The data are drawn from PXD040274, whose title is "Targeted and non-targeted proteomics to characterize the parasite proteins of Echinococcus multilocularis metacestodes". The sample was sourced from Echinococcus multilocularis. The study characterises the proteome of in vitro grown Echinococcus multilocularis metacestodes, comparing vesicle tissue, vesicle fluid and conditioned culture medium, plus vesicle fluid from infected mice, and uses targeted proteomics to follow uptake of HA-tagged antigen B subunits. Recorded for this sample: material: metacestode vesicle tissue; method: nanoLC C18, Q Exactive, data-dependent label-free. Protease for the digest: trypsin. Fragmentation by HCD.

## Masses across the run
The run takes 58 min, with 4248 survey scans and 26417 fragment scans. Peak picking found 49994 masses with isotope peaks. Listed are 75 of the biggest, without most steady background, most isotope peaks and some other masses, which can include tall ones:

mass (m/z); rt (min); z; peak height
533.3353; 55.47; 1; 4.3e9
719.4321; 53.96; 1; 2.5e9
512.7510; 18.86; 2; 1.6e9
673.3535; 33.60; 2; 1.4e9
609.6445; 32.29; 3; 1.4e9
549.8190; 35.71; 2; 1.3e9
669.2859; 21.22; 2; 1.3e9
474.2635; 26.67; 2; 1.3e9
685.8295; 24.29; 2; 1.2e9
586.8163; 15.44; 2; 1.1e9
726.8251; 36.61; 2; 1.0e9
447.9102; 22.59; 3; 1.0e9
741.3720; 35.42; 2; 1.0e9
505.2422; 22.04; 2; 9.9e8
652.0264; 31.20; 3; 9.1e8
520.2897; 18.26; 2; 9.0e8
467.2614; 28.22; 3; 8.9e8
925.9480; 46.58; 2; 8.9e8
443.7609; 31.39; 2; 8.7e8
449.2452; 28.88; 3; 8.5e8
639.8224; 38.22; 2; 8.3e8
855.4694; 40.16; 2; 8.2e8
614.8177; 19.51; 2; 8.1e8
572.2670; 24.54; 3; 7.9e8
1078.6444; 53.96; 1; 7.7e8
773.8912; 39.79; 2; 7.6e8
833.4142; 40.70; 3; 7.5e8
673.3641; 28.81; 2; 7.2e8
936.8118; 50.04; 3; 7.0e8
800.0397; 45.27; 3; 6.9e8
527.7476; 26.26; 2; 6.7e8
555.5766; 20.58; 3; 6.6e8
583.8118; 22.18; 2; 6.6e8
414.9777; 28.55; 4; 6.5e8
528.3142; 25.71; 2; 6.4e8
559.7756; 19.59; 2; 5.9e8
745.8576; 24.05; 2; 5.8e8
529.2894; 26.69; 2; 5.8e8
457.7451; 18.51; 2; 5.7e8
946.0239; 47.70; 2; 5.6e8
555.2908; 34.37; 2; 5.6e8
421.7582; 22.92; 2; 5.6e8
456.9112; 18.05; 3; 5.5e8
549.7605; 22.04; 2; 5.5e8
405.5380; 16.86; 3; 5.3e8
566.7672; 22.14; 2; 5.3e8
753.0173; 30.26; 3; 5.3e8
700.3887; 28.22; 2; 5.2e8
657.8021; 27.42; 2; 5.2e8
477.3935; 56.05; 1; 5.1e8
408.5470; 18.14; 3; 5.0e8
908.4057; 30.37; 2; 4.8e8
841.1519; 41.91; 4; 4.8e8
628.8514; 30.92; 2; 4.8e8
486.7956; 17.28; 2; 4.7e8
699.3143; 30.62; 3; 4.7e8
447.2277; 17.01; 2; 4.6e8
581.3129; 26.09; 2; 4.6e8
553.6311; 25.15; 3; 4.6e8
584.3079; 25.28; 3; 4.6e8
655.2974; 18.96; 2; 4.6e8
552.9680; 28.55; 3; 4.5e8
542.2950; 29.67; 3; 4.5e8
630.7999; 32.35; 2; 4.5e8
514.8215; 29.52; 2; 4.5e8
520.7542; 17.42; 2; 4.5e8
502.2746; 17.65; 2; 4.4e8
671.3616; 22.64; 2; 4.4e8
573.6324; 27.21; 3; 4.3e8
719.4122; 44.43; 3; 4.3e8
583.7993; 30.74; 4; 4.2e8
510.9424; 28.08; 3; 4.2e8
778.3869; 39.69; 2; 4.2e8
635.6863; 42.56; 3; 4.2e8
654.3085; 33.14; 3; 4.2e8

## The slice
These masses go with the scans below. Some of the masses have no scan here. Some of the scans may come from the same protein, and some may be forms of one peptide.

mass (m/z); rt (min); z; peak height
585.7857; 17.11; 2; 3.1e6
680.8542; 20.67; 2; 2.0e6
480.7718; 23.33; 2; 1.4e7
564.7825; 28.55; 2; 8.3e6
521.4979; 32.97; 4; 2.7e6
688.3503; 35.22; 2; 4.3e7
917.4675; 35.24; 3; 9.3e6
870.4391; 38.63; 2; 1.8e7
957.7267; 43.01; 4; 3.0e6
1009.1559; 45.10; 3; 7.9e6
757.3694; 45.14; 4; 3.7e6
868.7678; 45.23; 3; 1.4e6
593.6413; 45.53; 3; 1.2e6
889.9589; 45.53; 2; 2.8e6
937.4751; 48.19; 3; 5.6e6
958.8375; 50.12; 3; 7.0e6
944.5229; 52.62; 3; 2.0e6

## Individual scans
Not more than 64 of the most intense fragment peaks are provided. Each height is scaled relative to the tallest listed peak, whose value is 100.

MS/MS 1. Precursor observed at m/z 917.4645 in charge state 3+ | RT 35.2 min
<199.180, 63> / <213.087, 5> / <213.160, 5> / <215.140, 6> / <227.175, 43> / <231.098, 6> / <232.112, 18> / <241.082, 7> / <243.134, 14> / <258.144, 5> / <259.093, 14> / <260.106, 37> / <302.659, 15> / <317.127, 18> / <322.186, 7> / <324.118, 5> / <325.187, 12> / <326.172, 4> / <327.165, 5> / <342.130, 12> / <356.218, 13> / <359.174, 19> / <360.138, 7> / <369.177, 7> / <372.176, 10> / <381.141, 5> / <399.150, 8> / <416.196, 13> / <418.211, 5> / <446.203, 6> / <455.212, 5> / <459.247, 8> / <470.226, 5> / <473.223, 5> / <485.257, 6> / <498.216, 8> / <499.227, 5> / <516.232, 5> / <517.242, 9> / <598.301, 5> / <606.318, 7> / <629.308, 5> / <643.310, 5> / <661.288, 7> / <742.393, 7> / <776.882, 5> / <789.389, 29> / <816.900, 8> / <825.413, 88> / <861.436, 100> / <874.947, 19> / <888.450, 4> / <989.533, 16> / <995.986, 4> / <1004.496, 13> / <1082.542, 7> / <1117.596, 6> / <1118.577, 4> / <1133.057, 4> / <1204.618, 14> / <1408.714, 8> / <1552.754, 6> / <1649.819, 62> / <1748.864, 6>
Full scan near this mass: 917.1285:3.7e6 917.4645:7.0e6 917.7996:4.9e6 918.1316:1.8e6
Peptide call: LLEETGVC(cam)VVPGSGFSQKPGTFHFR selected as M+1 (0.99)
Protein: alanine transaminase (EmuJ_000475400, A0A068Y5S3)
Labelled peaks: {"322.19": "y2", "459.25": "y3", "606.32": "y4", "861.44": "y7", "989.53": "y8", "1117.60": "y9", "1204.62": "y10", "1408.71": "y12", "1552.75": "y14", "776.88": "y14^2+", "1649.82": "y15", "825.41": "y15^2+", "1748.86": "y16", "874.95": "y16^2+", "1004.50": "y18^2+", "1082.54": "y20^2+", "1133.06": "y21^2+", "227.18": "b2", "356.22": "b3", "485.26": "b4", "742.39": "b7", "816.90": "y15-NH3^2+", "995.99": "y18-NH3^2+", "199.18": "a2", "213.09": "int ET-H2O", "215.14": "int LE-CO", "231.10": "int ET", "232.11": "int VC(cam)-CO", "241.08": "int EE-H2O", "243.13": "int LE", "258.14": "int TGV", "259.09": "int EE", "260.11": "int VC(cam)", "317.13": "int GVC(cam)", "342.13": "int EET-H2O", "359.17": "int VC(cam)V", "360.14": "int EET", "372.18": "int LEE", "416.20": "int GVC(cam)V", "446.20": "int PGSGF", "473.22": "int LEET"}

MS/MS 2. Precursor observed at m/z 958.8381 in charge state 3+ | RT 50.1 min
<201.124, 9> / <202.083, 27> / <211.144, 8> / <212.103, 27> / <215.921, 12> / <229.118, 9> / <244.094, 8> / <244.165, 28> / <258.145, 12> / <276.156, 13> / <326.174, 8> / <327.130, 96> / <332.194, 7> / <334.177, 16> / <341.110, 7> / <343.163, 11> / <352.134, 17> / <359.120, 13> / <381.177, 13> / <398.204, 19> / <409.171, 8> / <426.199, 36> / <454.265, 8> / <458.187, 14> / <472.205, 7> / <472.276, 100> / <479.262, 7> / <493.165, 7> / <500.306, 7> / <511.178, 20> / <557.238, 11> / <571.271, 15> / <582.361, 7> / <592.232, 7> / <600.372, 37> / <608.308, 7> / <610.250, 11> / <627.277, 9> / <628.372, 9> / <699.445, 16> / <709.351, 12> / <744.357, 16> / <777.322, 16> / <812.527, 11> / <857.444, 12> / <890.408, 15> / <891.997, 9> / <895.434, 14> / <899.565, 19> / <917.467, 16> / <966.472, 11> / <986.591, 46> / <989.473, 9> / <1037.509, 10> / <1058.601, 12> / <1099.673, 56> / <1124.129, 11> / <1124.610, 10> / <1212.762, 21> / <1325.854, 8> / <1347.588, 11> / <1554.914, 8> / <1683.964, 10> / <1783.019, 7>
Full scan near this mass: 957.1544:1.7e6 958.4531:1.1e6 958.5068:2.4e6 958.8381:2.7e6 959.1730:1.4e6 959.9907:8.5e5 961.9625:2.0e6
Peptide call: SNPNDVMGYIVENDLILSSLVKPVEK selected as M+1 (0.99)
Protein: Ubiquinone biosynthesis monooxygenase COQ6 (EmuJ_000422500, A0A068Y403)
Labelled peaks: {"276.16": "y2", "472.28": "y4", "600.37": "y5", "699.45": "y6", "812.53": "y7", "899.57": "y8", "986.59": "y9", "1099.67": "y10", "1212.76": "y11", "1325.85": "y12", "1554.91": "y14", "1683.96": "y15", "1783.02": "y16", "1058.60": "y19^2+", "1124.13": "y20^2+", "202.08": "b2", "627.28": "b6", "258.15": "y2-H2O", "454.27": "y4-H2O", "582.36": "y5-H2O", "511.18": "b5-NH3", "610.25": "b6-NH3", "201.12": "int LS", "212.10": "int NP", "229.12": "int VE", "244.09": "int EN", "326.17": "int PVE", "327.13": "int PND", "334.18": "int GYI", "341.11": "int END-H2O", "343.16": "int VEN", "352.13": "int MGY", "359.12": "int END", "426.20": "int PNDV", "458.19": "int VEND", "472.21": "int ENDL", "557.24": "int PNDVM"}

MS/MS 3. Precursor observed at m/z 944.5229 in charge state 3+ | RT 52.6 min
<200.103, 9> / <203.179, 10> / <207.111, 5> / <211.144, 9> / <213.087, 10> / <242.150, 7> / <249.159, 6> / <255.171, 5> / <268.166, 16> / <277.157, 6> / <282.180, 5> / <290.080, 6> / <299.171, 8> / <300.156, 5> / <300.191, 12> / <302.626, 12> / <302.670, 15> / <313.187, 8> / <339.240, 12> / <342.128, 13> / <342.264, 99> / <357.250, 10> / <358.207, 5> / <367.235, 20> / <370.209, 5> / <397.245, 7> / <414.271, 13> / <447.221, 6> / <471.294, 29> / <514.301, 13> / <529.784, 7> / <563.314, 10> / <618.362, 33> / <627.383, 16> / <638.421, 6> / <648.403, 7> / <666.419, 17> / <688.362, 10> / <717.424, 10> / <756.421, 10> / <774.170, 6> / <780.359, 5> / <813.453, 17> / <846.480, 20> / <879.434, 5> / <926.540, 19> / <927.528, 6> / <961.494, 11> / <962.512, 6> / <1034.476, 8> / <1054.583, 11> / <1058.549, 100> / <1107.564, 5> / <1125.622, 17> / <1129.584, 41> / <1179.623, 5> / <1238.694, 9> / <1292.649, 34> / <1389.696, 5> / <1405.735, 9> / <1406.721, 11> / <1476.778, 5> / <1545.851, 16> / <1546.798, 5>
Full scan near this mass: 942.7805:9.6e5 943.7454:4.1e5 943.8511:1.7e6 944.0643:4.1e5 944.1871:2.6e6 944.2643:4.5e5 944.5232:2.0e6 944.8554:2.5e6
Peptide call: SVLPLGVFIEGIQALYAPDEVFGGPLK selected as M+2 (0.99)
Protein: Ubiquinone biosynthesis monooxygenase COQ6 (EmuJ_000422500, A0A068Y403)
Labelled peaks: {"357.25": "y3", "414.27": "y4", "471.29": "y5", "618.36": "y6", "717.42": "y7", "846.48": "y8", "961.49": "y9", "1058.55": "y10", "529.78": "y10^2+", "1129.58": "y11", "1292.65": "y12", "1405.74": "y13", "1476.78": "y14", "300.19": "b3", "397.25": "b4", "666.42": "b7", "339.24": "y3-H2O", "282.18": "b3-H2O", "648.40": "b7-H2O", "638.42": "a7", "200.10": "int QA", "211.14": "int LP", "213.09": "int PD", "242.15": "int IQ", "249.16": "int LY-CO", "268.17": "int PLG", "277.16": "int LY", "299.17": "int GIQ", "300.16": "int IEG", "313.19": "int IQA", "342.13": "int PDE", "367.24": "int PLGV", "370.21": "int GIQA", "447.22": "int FIEG", "514.30": "int PLGVF", "627.38": "int PLGVFI"}

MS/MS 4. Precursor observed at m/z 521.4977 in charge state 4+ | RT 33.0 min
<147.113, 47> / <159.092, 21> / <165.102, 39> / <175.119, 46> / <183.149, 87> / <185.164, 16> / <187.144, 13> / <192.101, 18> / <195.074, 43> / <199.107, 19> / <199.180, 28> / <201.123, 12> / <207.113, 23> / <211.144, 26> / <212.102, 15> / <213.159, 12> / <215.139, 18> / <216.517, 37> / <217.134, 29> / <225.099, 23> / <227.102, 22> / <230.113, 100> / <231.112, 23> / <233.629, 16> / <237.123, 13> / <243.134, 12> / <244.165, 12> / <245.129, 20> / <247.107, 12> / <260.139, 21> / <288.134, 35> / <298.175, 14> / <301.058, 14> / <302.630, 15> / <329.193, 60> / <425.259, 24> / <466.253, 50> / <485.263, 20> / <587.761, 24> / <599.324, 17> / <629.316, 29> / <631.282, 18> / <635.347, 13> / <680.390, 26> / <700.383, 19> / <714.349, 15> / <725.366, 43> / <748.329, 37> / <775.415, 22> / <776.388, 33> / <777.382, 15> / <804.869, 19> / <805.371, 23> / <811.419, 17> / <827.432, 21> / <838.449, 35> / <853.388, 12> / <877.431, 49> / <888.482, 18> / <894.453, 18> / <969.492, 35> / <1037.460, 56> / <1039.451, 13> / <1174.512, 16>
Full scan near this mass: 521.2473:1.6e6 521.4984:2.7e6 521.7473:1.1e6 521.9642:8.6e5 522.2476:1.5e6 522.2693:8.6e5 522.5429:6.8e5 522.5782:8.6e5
Peptide call: TQFPLSFSHC(cam)TFYHGPR selected as M+1 (0.99)
Protein: Ubiquinone biosynthesis monooxygenase COQ6 (EmuJ_000422500, A0A068Y403)
Labelled peaks: {"175.12": "y1", "329.19": "y3", "165.10": "y3^2+", "466.25": "y4", "233.63": "y4^2+", "629.32": "y5", "776.39": "y6", "877.43": "y7", "1037.46": "y8", "1174.51": "y9", "587.76": "y9^2+", "631.28": "y10^2+", "748.33": "y12^2+", "804.87": "y13^2+", "853.39": "y14^2+", "230.11": "b2", "212.10": "b2-H2O", "298.18": "int PLS", "805.37": "y13^2+ M+1"}

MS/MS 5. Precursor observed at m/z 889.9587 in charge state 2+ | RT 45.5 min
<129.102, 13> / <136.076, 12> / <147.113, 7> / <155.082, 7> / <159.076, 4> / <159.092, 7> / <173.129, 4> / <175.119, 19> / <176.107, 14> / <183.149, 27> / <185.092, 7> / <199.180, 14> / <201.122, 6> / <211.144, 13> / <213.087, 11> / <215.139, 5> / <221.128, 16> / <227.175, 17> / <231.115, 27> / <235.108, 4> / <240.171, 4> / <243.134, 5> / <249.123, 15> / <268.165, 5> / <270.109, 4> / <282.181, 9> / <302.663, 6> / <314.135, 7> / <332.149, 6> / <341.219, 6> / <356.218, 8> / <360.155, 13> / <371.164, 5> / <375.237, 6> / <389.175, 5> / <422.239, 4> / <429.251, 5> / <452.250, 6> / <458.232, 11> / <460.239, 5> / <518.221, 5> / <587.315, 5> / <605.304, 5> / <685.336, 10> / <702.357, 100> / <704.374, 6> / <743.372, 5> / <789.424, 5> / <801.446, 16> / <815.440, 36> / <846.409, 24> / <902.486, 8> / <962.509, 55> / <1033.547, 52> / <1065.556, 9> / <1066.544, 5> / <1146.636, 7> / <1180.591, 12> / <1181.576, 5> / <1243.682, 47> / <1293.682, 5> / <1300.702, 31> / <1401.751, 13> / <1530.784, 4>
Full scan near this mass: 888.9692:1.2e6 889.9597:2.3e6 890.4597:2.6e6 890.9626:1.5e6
Peptide call: FTETGPIAFLPFGPER (0.99)
Protein: Ubiquinone biosynthesis monooxygenase COQ6 (EmuJ_000422500, A0A068Y403)
Labelled peaks: {"175.12": "y1", "458.23": "y4", "605.30": "y5", "702.36": "y6", "815.44": "y7", "962.51": "y8", "1033.55": "y9", "1146.64": "y10", "1243.68": "y11", "1300.70": "y12", "1401.75": "y13", "1530.78": "y14", "249.12": "b2", "685.34": "y6-NH3", "231.12": "b2-H2O", "360.16": "b3-H2O", "518.22": "b5-H2O", "221.13": "a2", "155.08": "int GP", "159.08": "int TG", "183.15": "int PI-CO", "211.14": "int PI", "268.17": "int GPI", "282.18": "int PIA", "429.25": "int PIAF"}

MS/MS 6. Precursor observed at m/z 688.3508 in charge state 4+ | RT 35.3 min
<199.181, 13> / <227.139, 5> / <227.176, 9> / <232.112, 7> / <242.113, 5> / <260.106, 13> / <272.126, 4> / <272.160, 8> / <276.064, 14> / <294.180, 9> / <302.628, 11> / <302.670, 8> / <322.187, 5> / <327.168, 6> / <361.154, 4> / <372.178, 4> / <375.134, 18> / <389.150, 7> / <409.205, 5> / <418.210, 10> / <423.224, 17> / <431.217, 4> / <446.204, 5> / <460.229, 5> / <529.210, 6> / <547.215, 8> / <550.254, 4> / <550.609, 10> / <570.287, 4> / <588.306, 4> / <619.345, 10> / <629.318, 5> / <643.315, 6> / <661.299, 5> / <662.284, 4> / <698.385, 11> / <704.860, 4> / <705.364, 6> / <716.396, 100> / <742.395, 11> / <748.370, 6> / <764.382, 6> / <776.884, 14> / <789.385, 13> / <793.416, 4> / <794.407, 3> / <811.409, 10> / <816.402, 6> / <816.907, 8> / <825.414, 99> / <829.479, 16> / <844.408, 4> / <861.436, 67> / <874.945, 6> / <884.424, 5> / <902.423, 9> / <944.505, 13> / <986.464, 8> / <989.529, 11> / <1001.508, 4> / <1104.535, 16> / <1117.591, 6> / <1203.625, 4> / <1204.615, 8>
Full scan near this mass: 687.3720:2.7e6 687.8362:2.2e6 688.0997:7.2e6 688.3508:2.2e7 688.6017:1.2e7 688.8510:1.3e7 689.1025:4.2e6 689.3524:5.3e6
Peptide call: LLEETGVC(cam)VVPGSGFSQKPGTFHFR selected as M+1 (0.99)
Protein: alanine transaminase (EmuJ_000475400, A0A068Y5S3)
Labelled peaks: {"322.19": "y2", "764.38": "y6", "861.44": "y7", "431.22": "y7^2+", "989.53": "y8", "1117.59": "y9", "1204.62": "y10", "704.86": "y12^2+", "748.37": "y13^2+", "776.88": "y14^2+", "825.41": "y15^2+", "550.61": "y15^3+", "874.95": "y16^2+", "227.18": "b2", "742.40": "b7", "902.42": "b8", "1001.51": "b9", "588.31": "y4-H2O", "844.41": "y7-NH3", "816.40": "y15-H2O^2+", "816.91": "y15-NH3^2+", "884.42": "b8-H2O", "199.18": "a2", "232.11": "int VC(cam)-CO", "242.11": "int PGS", "260.11": "int VC(cam)", "372.18": "int LEE", "446.20": "int PGSGF", "705.36": "y12^2+ M+1"}

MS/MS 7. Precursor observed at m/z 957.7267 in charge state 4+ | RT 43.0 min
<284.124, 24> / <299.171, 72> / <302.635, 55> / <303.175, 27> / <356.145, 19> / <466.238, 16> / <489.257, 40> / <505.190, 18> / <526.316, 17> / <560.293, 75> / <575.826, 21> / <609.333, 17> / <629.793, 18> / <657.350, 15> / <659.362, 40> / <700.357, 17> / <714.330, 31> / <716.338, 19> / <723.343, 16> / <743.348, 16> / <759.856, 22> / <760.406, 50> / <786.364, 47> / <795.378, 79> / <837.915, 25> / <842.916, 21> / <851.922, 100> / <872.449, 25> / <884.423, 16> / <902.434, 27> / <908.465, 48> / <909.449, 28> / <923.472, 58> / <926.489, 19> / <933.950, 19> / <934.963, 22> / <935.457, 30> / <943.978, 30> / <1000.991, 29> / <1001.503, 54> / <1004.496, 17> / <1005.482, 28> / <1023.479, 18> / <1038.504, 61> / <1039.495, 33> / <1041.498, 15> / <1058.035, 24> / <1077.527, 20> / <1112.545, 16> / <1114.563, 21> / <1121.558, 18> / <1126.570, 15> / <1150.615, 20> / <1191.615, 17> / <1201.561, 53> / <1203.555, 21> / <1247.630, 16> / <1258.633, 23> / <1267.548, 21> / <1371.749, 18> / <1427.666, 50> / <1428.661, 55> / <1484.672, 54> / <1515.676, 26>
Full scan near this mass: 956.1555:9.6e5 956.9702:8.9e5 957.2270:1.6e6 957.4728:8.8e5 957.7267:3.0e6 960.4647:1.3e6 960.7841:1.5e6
Peptide call: ASGIHTIGWQHDQSAIIANLNLGPEYDYTVAWQR selected as M+3 (0.98)
Protein: Ubiquinone biosynthesis monooxygenase COQ6 (EmuJ_000422500, A0A068Y403)
Labelled peaks: {"303.18": "y2", "489.26": "y3", "560.29": "y4", "659.36": "y5", "760.41": "y6", "1038.50": "y8", "1201.56": "y9", "1427.67": "y11", "714.33": "y11^2+", "1484.67": "y12", "1005.48": "y17^2+", "466.24": "b5", "923.47": "b9", "716.34": "b13^2+", "759.86": "b14^2+", "795.38": "b15^2+", "851.92": "b16^2+", "908.47": "b17^2+", "943.98": "b18^2+", "1000.99": "b19^2+", "1114.56": "b21^2+", "786.36": "b15-H2O^2+", "842.92": "b16-H2O^2+", "934.96": "b18-H2O^2+", "935.46": "b18-NH3^2+", "284.12": "int GPE", "299.17": "int IAN", "505.19": "int PEYD", "1428.66": "y11 M+1"}

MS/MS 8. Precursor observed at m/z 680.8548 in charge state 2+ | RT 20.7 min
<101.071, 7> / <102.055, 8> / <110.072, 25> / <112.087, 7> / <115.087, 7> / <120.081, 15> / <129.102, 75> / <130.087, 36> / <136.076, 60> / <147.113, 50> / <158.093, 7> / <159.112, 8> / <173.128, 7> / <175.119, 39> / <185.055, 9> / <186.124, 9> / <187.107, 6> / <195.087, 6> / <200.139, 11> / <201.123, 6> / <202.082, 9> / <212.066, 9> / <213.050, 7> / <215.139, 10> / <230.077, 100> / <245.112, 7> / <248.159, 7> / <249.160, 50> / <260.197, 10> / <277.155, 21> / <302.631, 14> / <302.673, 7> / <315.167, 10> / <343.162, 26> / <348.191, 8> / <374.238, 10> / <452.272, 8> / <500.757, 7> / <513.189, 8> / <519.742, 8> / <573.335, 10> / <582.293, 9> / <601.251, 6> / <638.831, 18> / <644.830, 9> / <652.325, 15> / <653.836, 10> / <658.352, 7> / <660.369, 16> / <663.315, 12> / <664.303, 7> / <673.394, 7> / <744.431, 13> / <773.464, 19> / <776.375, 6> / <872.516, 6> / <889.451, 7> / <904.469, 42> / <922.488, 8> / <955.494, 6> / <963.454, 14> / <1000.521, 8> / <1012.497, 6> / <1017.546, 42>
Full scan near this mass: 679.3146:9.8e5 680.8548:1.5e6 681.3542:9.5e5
Peptide call: no peptide assigned

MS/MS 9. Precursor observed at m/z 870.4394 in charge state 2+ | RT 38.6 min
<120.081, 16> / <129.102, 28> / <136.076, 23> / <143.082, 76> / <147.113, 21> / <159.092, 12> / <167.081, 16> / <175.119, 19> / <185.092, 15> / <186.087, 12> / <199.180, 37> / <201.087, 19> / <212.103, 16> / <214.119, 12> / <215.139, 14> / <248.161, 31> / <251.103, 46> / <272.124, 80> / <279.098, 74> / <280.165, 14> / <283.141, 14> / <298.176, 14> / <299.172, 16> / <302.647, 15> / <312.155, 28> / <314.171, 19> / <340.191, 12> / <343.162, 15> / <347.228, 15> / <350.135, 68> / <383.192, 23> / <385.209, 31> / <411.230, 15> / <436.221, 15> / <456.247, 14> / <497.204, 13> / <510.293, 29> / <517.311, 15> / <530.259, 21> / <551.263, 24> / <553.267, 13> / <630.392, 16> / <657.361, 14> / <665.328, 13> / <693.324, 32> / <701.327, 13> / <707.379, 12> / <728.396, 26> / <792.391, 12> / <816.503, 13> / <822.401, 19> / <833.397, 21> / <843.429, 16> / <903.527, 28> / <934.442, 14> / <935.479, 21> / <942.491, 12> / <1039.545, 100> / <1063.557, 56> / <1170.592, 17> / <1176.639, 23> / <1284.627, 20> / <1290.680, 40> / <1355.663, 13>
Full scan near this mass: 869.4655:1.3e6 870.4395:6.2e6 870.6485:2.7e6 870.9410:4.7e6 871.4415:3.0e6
Peptide call: AAELANMPVDAFYVTK (0.99)
Protein: alanine transaminase (EmuJ_000475400, A0A068Y5S3)
Labelled peaks: {"147.11": "y1", "248.16": "y2", "347.23": "y3", "510.29": "y4", "657.36": "y5", "728.40": "y6", "843.43": "y7", "942.49": "y8", "1039.55": "y9", "1170.59": "y10", "1284.63": "y11", "1355.66": "y12", "143.08": "b2", "272.12": "b3", "385.21": "b4", "456.25": "b5", "701.33": "b7", "129.10": "y1-H2O", "553.27": "b6-NH3", "299.17": "int LAN", "312.16": "int PVD", "314.17": "int AEL", "383.19": "int PVDA", "497.20": "int DAFY", "530.26": "int PVDAF", "693.32": "int PVDAFY", "120.08": "immonium F", "136.08": "immonium Y"}

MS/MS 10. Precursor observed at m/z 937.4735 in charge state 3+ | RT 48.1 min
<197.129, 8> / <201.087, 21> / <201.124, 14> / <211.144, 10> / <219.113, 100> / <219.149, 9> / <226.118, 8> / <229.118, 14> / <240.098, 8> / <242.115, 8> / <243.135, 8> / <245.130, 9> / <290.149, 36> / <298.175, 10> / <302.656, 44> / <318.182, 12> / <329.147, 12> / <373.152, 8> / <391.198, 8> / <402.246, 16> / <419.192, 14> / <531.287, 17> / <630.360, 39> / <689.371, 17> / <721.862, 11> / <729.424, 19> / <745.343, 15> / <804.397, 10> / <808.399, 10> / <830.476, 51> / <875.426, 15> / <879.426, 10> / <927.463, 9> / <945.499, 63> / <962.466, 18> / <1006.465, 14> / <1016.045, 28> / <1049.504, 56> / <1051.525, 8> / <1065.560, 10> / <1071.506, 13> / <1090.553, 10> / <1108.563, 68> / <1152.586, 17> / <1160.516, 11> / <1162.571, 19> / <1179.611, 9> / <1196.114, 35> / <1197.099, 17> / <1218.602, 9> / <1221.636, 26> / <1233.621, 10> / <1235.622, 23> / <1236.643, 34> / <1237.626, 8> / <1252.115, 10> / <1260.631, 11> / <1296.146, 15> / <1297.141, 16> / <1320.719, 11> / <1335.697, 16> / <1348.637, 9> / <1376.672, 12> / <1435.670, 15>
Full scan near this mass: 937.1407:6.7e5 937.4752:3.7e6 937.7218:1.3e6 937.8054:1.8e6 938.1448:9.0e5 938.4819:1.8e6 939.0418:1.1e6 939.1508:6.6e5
Peptide call: FAAESGTDARPGSIEVLYDTVVENLR selected as M+1 (0.99)
Protein: Ubiquinone biosynthesis monooxygenase COQ6 (EmuJ_000422500, A0A068Y403)
Labelled peaks: {"402.25": "y3", "531.29": "y4", "630.36": "y5", "729.42": "y6", "830.48": "y7", "945.50": "y8", "1108.56": "y9", "1221.64": "y10", "1320.72": "y11", "1016.05": "y18^2+", "1152.59": "y21^2+", "1196.11": "y22^2+", "1260.63": "y23^2+", "1296.15": "y24^2+", "219.11": "b2", "290.15": "b3", "419.19": "b4", "1006.47": "b10", "1160.52": "b12", "745.34": "b15^2+", "1090.55": "y9-H2O", "1252.12": "y23-NH3^2+", "391.20": "a4", "201.09": "int AE", "201.12": "int SI", "229.12": "int EV", "242.12": "int PGS", "243.14": "int IE"}

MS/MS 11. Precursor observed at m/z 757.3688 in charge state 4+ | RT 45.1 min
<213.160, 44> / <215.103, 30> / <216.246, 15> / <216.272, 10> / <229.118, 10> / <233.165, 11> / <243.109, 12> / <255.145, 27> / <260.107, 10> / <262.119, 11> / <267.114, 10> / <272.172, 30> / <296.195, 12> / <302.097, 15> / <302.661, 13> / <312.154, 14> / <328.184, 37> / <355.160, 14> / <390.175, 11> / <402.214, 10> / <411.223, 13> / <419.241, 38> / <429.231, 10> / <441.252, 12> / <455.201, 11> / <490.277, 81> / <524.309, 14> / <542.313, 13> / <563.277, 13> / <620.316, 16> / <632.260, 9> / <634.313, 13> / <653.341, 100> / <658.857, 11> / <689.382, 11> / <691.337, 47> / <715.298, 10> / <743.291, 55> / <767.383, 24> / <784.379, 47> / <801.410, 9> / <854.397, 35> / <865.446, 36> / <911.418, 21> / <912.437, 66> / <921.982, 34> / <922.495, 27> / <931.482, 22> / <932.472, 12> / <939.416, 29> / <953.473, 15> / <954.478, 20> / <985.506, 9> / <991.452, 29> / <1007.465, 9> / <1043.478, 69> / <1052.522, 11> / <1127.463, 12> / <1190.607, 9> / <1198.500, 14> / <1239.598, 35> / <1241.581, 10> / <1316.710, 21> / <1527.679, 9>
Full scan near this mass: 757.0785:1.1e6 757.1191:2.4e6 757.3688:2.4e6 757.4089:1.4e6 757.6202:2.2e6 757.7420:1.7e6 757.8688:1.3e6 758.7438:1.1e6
Peptide call: LVESLFNQLPGYHC(cam)QPVMGAMYAFPR selected as M+1 (0.90) / LVESLFN(deam)QLPGYHC(cam)QPVMGAMYAFPR (0.05)
Protein: alanine transaminase (EmuJ_000475400, A0A068Y5S3)
Labelled peaks (top candidate): {"272.17": "y2", "419.24": "y3", "490.28": "y4", "653.34": "y5", "784.38": "y6", "912.44": "y8", "1043.48": "y9", "1239.60": "y11", "620.32": "y11^2+", "1527.68": "y13", "991.45": "y17^2+", "213.16": "b2", "429.23": "b4", "542.31": "b5", "689.38": "b6", "931.48": "b8", "255.15": "y2-NH3", "402.21": "y3-NH3", "411.22": "b4-H2O", "524.31": "b5-H2O", "229.12": "int VE", "243.11": "int NQ", "260.11": "int MGA", "262.12": "int FN", "390.18": "int FNQ", "455.20": "int PGYH", "743.29": "int PGYHC(cam)Q"}

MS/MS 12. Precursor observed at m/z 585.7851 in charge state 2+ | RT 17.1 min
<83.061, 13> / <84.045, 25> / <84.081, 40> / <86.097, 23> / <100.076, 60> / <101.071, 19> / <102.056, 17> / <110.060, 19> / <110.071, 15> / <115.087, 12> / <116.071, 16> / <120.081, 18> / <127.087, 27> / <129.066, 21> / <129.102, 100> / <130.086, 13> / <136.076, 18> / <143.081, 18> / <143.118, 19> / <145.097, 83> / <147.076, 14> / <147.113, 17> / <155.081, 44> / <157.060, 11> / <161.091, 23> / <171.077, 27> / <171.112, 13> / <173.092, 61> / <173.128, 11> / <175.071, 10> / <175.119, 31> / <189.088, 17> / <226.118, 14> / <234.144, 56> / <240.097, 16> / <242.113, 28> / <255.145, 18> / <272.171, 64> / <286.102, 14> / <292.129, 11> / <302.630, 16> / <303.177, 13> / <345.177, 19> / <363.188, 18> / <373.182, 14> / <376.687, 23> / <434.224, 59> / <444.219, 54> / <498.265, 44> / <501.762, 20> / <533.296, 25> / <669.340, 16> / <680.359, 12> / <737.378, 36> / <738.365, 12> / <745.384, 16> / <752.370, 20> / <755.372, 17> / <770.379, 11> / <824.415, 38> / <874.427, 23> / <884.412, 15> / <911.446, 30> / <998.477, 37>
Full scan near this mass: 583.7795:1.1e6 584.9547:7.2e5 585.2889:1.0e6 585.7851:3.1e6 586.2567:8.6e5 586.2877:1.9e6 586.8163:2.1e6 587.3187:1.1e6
Peptide call: ATSSSGFVAESK (0.99)
Protein: Phosphoribosyl pyrophosphokinase (EmuJ_000770800, A0A068YA42)
Labelled peaks: {"147.11": "y1", "234.14": "y2", "363.19": "y3", "434.22": "y4", "533.30": "y5", "680.36": "y6", "737.38": "y7", "824.42": "y8", "911.45": "y9", "998.48": "y10", "173.09": "b2", "129.10": "y1-H2O", "130.09": "y1-NH3", "345.18": "y3-H2O", "155.08": "b2-H2O", "242.11": "b3-H2O", "145.10": "a2", "292.13": "int SGF", "84.05": "immonium E-H2O", "84.08": "immonium K-NH3", "102.06": "immonium E", "120.08": "immonium F"}

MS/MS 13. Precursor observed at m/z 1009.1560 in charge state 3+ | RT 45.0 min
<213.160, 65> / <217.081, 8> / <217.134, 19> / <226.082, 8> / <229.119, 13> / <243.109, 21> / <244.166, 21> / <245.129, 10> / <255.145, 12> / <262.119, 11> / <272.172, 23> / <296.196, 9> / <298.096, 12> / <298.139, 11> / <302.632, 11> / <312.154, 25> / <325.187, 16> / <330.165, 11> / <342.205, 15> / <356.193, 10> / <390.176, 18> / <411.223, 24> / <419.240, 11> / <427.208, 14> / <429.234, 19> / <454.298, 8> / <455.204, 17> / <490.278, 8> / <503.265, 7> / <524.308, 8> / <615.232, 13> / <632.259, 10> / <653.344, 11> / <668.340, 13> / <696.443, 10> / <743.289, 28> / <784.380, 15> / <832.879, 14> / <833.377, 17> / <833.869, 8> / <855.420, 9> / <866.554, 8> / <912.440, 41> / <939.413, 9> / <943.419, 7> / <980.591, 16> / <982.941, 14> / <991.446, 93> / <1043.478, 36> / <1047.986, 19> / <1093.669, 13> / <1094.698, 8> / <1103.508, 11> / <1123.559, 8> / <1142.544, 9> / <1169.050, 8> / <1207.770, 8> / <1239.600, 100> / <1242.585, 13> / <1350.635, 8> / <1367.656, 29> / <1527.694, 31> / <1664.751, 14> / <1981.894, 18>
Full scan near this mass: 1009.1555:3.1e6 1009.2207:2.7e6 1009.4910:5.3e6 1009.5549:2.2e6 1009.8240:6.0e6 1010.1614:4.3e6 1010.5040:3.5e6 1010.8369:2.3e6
Peptide call: LVESLFNQLPGYHC(cam)QPVMGAMYAFPR (0.99)
Protein: alanine transaminase (EmuJ_000475400, A0A068Y5S3)
Labelled peaks: {"272.17": "y2", "419.24": "y3", "490.28": "y4", "653.34": "y5", "784.38": "y6", "855.42": "y7", "912.44": "y8", "1043.48": "y9", "1142.54": "y10", "1239.60": "y11", "1367.66": "y12", "1527.69": "y13", "1664.75": "y14", "832.88": "y14^2+", "1981.89": "y17", "991.45": "y17^2+", "1047.99": "y18^2+", "1169.05": "y20^2+", "1242.59": "y21^2+", "213.16": "b2", "342.21": "b3", "429.23": "b4", "255.15": "y2-NH3", "1350.64": "y12-NH3", "982.94": "y17-NH3^2+", "1103.51": "y19-NH3^2+", "411.22": "b4-H2O", "524.31": "b5-H2O", "217.08": "int ES", "217.13": "int FP-CO", "229.12": "int VE", "243.11": "int NQ", "245.13": "int FP", "262.12": "int FN", "298.10": "int HC(cam)", "312.15": "int ESL-H2O", "325.19": "int QPV", "330.17": "int ESL", "356.19": "int NQL", "390.18": "int FNQ", "455.20": "int PGYH", "503.27": "int LFNQ", "615.23": "int PGYHC(cam)", "743.29": "int PGYHC(cam)Q", "833.38": "y14^2+ M+1"}

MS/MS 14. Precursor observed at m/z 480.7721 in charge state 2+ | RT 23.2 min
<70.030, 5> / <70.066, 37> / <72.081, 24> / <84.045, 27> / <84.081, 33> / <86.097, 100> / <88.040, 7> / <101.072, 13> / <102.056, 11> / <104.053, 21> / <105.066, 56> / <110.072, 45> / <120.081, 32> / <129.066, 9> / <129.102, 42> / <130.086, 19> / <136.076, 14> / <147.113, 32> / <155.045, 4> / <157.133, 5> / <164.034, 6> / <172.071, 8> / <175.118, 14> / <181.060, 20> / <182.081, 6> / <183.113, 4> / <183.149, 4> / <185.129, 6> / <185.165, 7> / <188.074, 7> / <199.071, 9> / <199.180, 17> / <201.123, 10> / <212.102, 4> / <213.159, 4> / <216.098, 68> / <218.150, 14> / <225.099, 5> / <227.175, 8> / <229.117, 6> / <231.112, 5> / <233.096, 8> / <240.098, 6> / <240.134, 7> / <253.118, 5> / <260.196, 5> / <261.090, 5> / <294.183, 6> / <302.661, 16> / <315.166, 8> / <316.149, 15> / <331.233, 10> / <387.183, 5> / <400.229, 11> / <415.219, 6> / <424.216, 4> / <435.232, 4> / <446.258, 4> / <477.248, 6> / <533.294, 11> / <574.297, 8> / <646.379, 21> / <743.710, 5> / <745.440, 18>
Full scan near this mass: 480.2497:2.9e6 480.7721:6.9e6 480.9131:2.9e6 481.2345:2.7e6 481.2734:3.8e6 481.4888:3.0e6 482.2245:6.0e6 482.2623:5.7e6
Peptide call: SQVLSDLAK (0.99)
Protein: alanine transaminase (EmuJ_000475400, A0A068Y5S3)
Labelled peaks: {"147.11": "y1", "218.15": "y2", "331.23": "y3", "446.26": "y4", "533.29": "y5", "646.38": "y6", "745.44": "y7", "216.10": "b2", "315.17": "b3", "129.10": "y1-H2O", "130.09": "y1-NH3", "201.12": "y2-NH3", "199.07": "b2-NH3", "316.15": "int LSD", "415.22": "int VLSD", "72.08": "immonium V", "84.05": "immonium Q-NH3", "84.08": "immonium K-NH3", "86.10": "immonium L/I", "88.04": "immonium D", "101.07": "immonium Q"}

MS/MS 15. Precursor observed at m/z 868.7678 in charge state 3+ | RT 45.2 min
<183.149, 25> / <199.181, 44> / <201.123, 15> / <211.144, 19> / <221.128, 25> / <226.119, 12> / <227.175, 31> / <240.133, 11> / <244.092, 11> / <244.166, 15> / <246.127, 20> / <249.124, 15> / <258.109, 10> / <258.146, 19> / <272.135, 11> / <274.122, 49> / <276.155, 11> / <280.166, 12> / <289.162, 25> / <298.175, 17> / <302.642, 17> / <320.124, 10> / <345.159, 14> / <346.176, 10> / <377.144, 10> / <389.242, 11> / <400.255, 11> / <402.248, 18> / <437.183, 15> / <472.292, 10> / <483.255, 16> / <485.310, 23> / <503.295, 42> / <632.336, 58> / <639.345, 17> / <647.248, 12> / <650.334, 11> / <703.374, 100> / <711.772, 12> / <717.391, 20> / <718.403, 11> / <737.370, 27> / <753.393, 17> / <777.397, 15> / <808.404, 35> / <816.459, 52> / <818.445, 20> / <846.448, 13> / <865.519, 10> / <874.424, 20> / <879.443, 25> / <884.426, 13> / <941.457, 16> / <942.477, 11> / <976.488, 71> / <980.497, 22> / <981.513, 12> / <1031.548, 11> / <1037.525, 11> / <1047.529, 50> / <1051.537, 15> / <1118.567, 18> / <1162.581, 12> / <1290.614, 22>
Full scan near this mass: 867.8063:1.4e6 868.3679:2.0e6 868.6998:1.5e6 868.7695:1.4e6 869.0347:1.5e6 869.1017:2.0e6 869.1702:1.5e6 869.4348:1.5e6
Peptide call: ILPLSGQGVNMGFGDAAC(cam)LAETINR (0.99)
Protein: Ubiquinone biosynthesis monooxygenase COQ6 (EmuJ_000422500, A0A068Y403)
Labelled peaks: {"289.16": "y2", "402.25": "y3", "503.30": "y4", "632.34": "y5", "703.37": "y6", "816.46": "y7", "976.49": "y8", "1047.53": "y9", "1118.57": "y10", "1290.61": "y12", "227.18": "b2", "865.52": "b9", "272.14": "y2-NH3", "199.18": "a2", "183.15": "int LP-CO", "201.12": "int LS", "211.14": "int LP", "240.13": "int LSG-H2O", "244.09": "int GDA", "246.13": "int C(cam)L-CO", "258.11": "int DAA", "258.15": "int LSG", "274.12": "int C(cam)L", "280.17": "int PLS-H2O", "298.18": "int PLS", "320.12": "int FGD", "345.16": "int VNM", "377.14": "int GFGD", "483.26": "int PLSGQ"}

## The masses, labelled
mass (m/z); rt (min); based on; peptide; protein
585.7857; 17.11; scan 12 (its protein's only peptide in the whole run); ATSSSGFVAESK; Phosphoribosyl pyrophosphokinase (A0A068YA42) (rests on one peptide)
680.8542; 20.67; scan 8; unknown; -
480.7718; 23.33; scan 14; SQVLSDLAK; alanine transaminase (A0A068Y5S3)
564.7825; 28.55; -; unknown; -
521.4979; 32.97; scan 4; TQFPLSFSHC(cam)TFYHGPR selected as M+1; Ubiquinone biosynthesis monooxygenase COQ6 (A0A068Y403)
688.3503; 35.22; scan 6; LLEETGVC(cam)VVPGSGFSQKPGTFHFR selected as M+1; alanine transaminase (A0A068Y5S3)
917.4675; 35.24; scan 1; LLEETGVC(cam)VVPGSGFSQKPGTFHFR selected as M+1; alanine transaminase (A0A068Y5S3)
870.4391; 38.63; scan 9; AAELANMPVDAFYVTK; alanine transaminase (A0A068Y5S3)
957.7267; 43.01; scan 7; ASGIHTIGWQHDQSAIIANLNLGPEYDYTVAWQR selected as M+3; Ubiquinone biosynthesis monooxygenase COQ6 (A0A068Y403)
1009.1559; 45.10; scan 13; LVESLFNQLPGYHC(cam)QPVMGAMYAFPR; alanine transaminase (A0A068Y5S3)
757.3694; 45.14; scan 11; LVESLFNQLPGYHC(cam)QPVMGAMYAFPR selected as M+1; alanine transaminase (A0A068Y5S3)
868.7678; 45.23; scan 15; ILPLSGQGVNMGFGDAAC(cam)LAETINR; Ubiquinone biosynthesis monooxygenase COQ6 (A0A068Y403)
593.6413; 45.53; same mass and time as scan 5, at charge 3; FTETGPIAFLPFGPER; Ubiquinone biosynthesis monooxygenase COQ6 (A0A068Y403)
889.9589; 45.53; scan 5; FTETGPIAFLPFGPER; Ubiquinone biosynthesis monooxygenase COQ6 (A0A068Y403)
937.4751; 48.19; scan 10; FAAESGTDARPGSIEVLYDTVVENLR selected as M+1; Ubiquinone biosynthesis monooxygenase COQ6 (A0A068Y403)
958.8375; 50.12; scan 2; SNPNDVMGYIVENDLILSSLVKPVEK selected as M+1; Ubiquinone biosynthesis monooxygenase COQ6 (A0A068Y403)
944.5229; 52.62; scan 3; SVLPLGVFIEGIQALYAPDEVFGGPLK selected as M+2; Ubiquinone biosynthesis monooxygenase COQ6 (A0A068Y403)

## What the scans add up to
- Scans 1, 6, 9, 11, 13 and 14: 4 peptides of alanine transaminase (EmuJ_000475400, A0A068Y5S3). These scans cover residues 387-395, 399-424 and 434-474 of its 539 residues.
- Scans 2, 3, 4, 5, 7, 10 and 15: 7 peptides of Ubiquinone biosynthesis monooxygenase COQ6 (EmuJ_000422500, A0A068Y403). These scans cover residues 125-176, 220-269, 343-359, 370-394 and 418-444 of its 508 residues.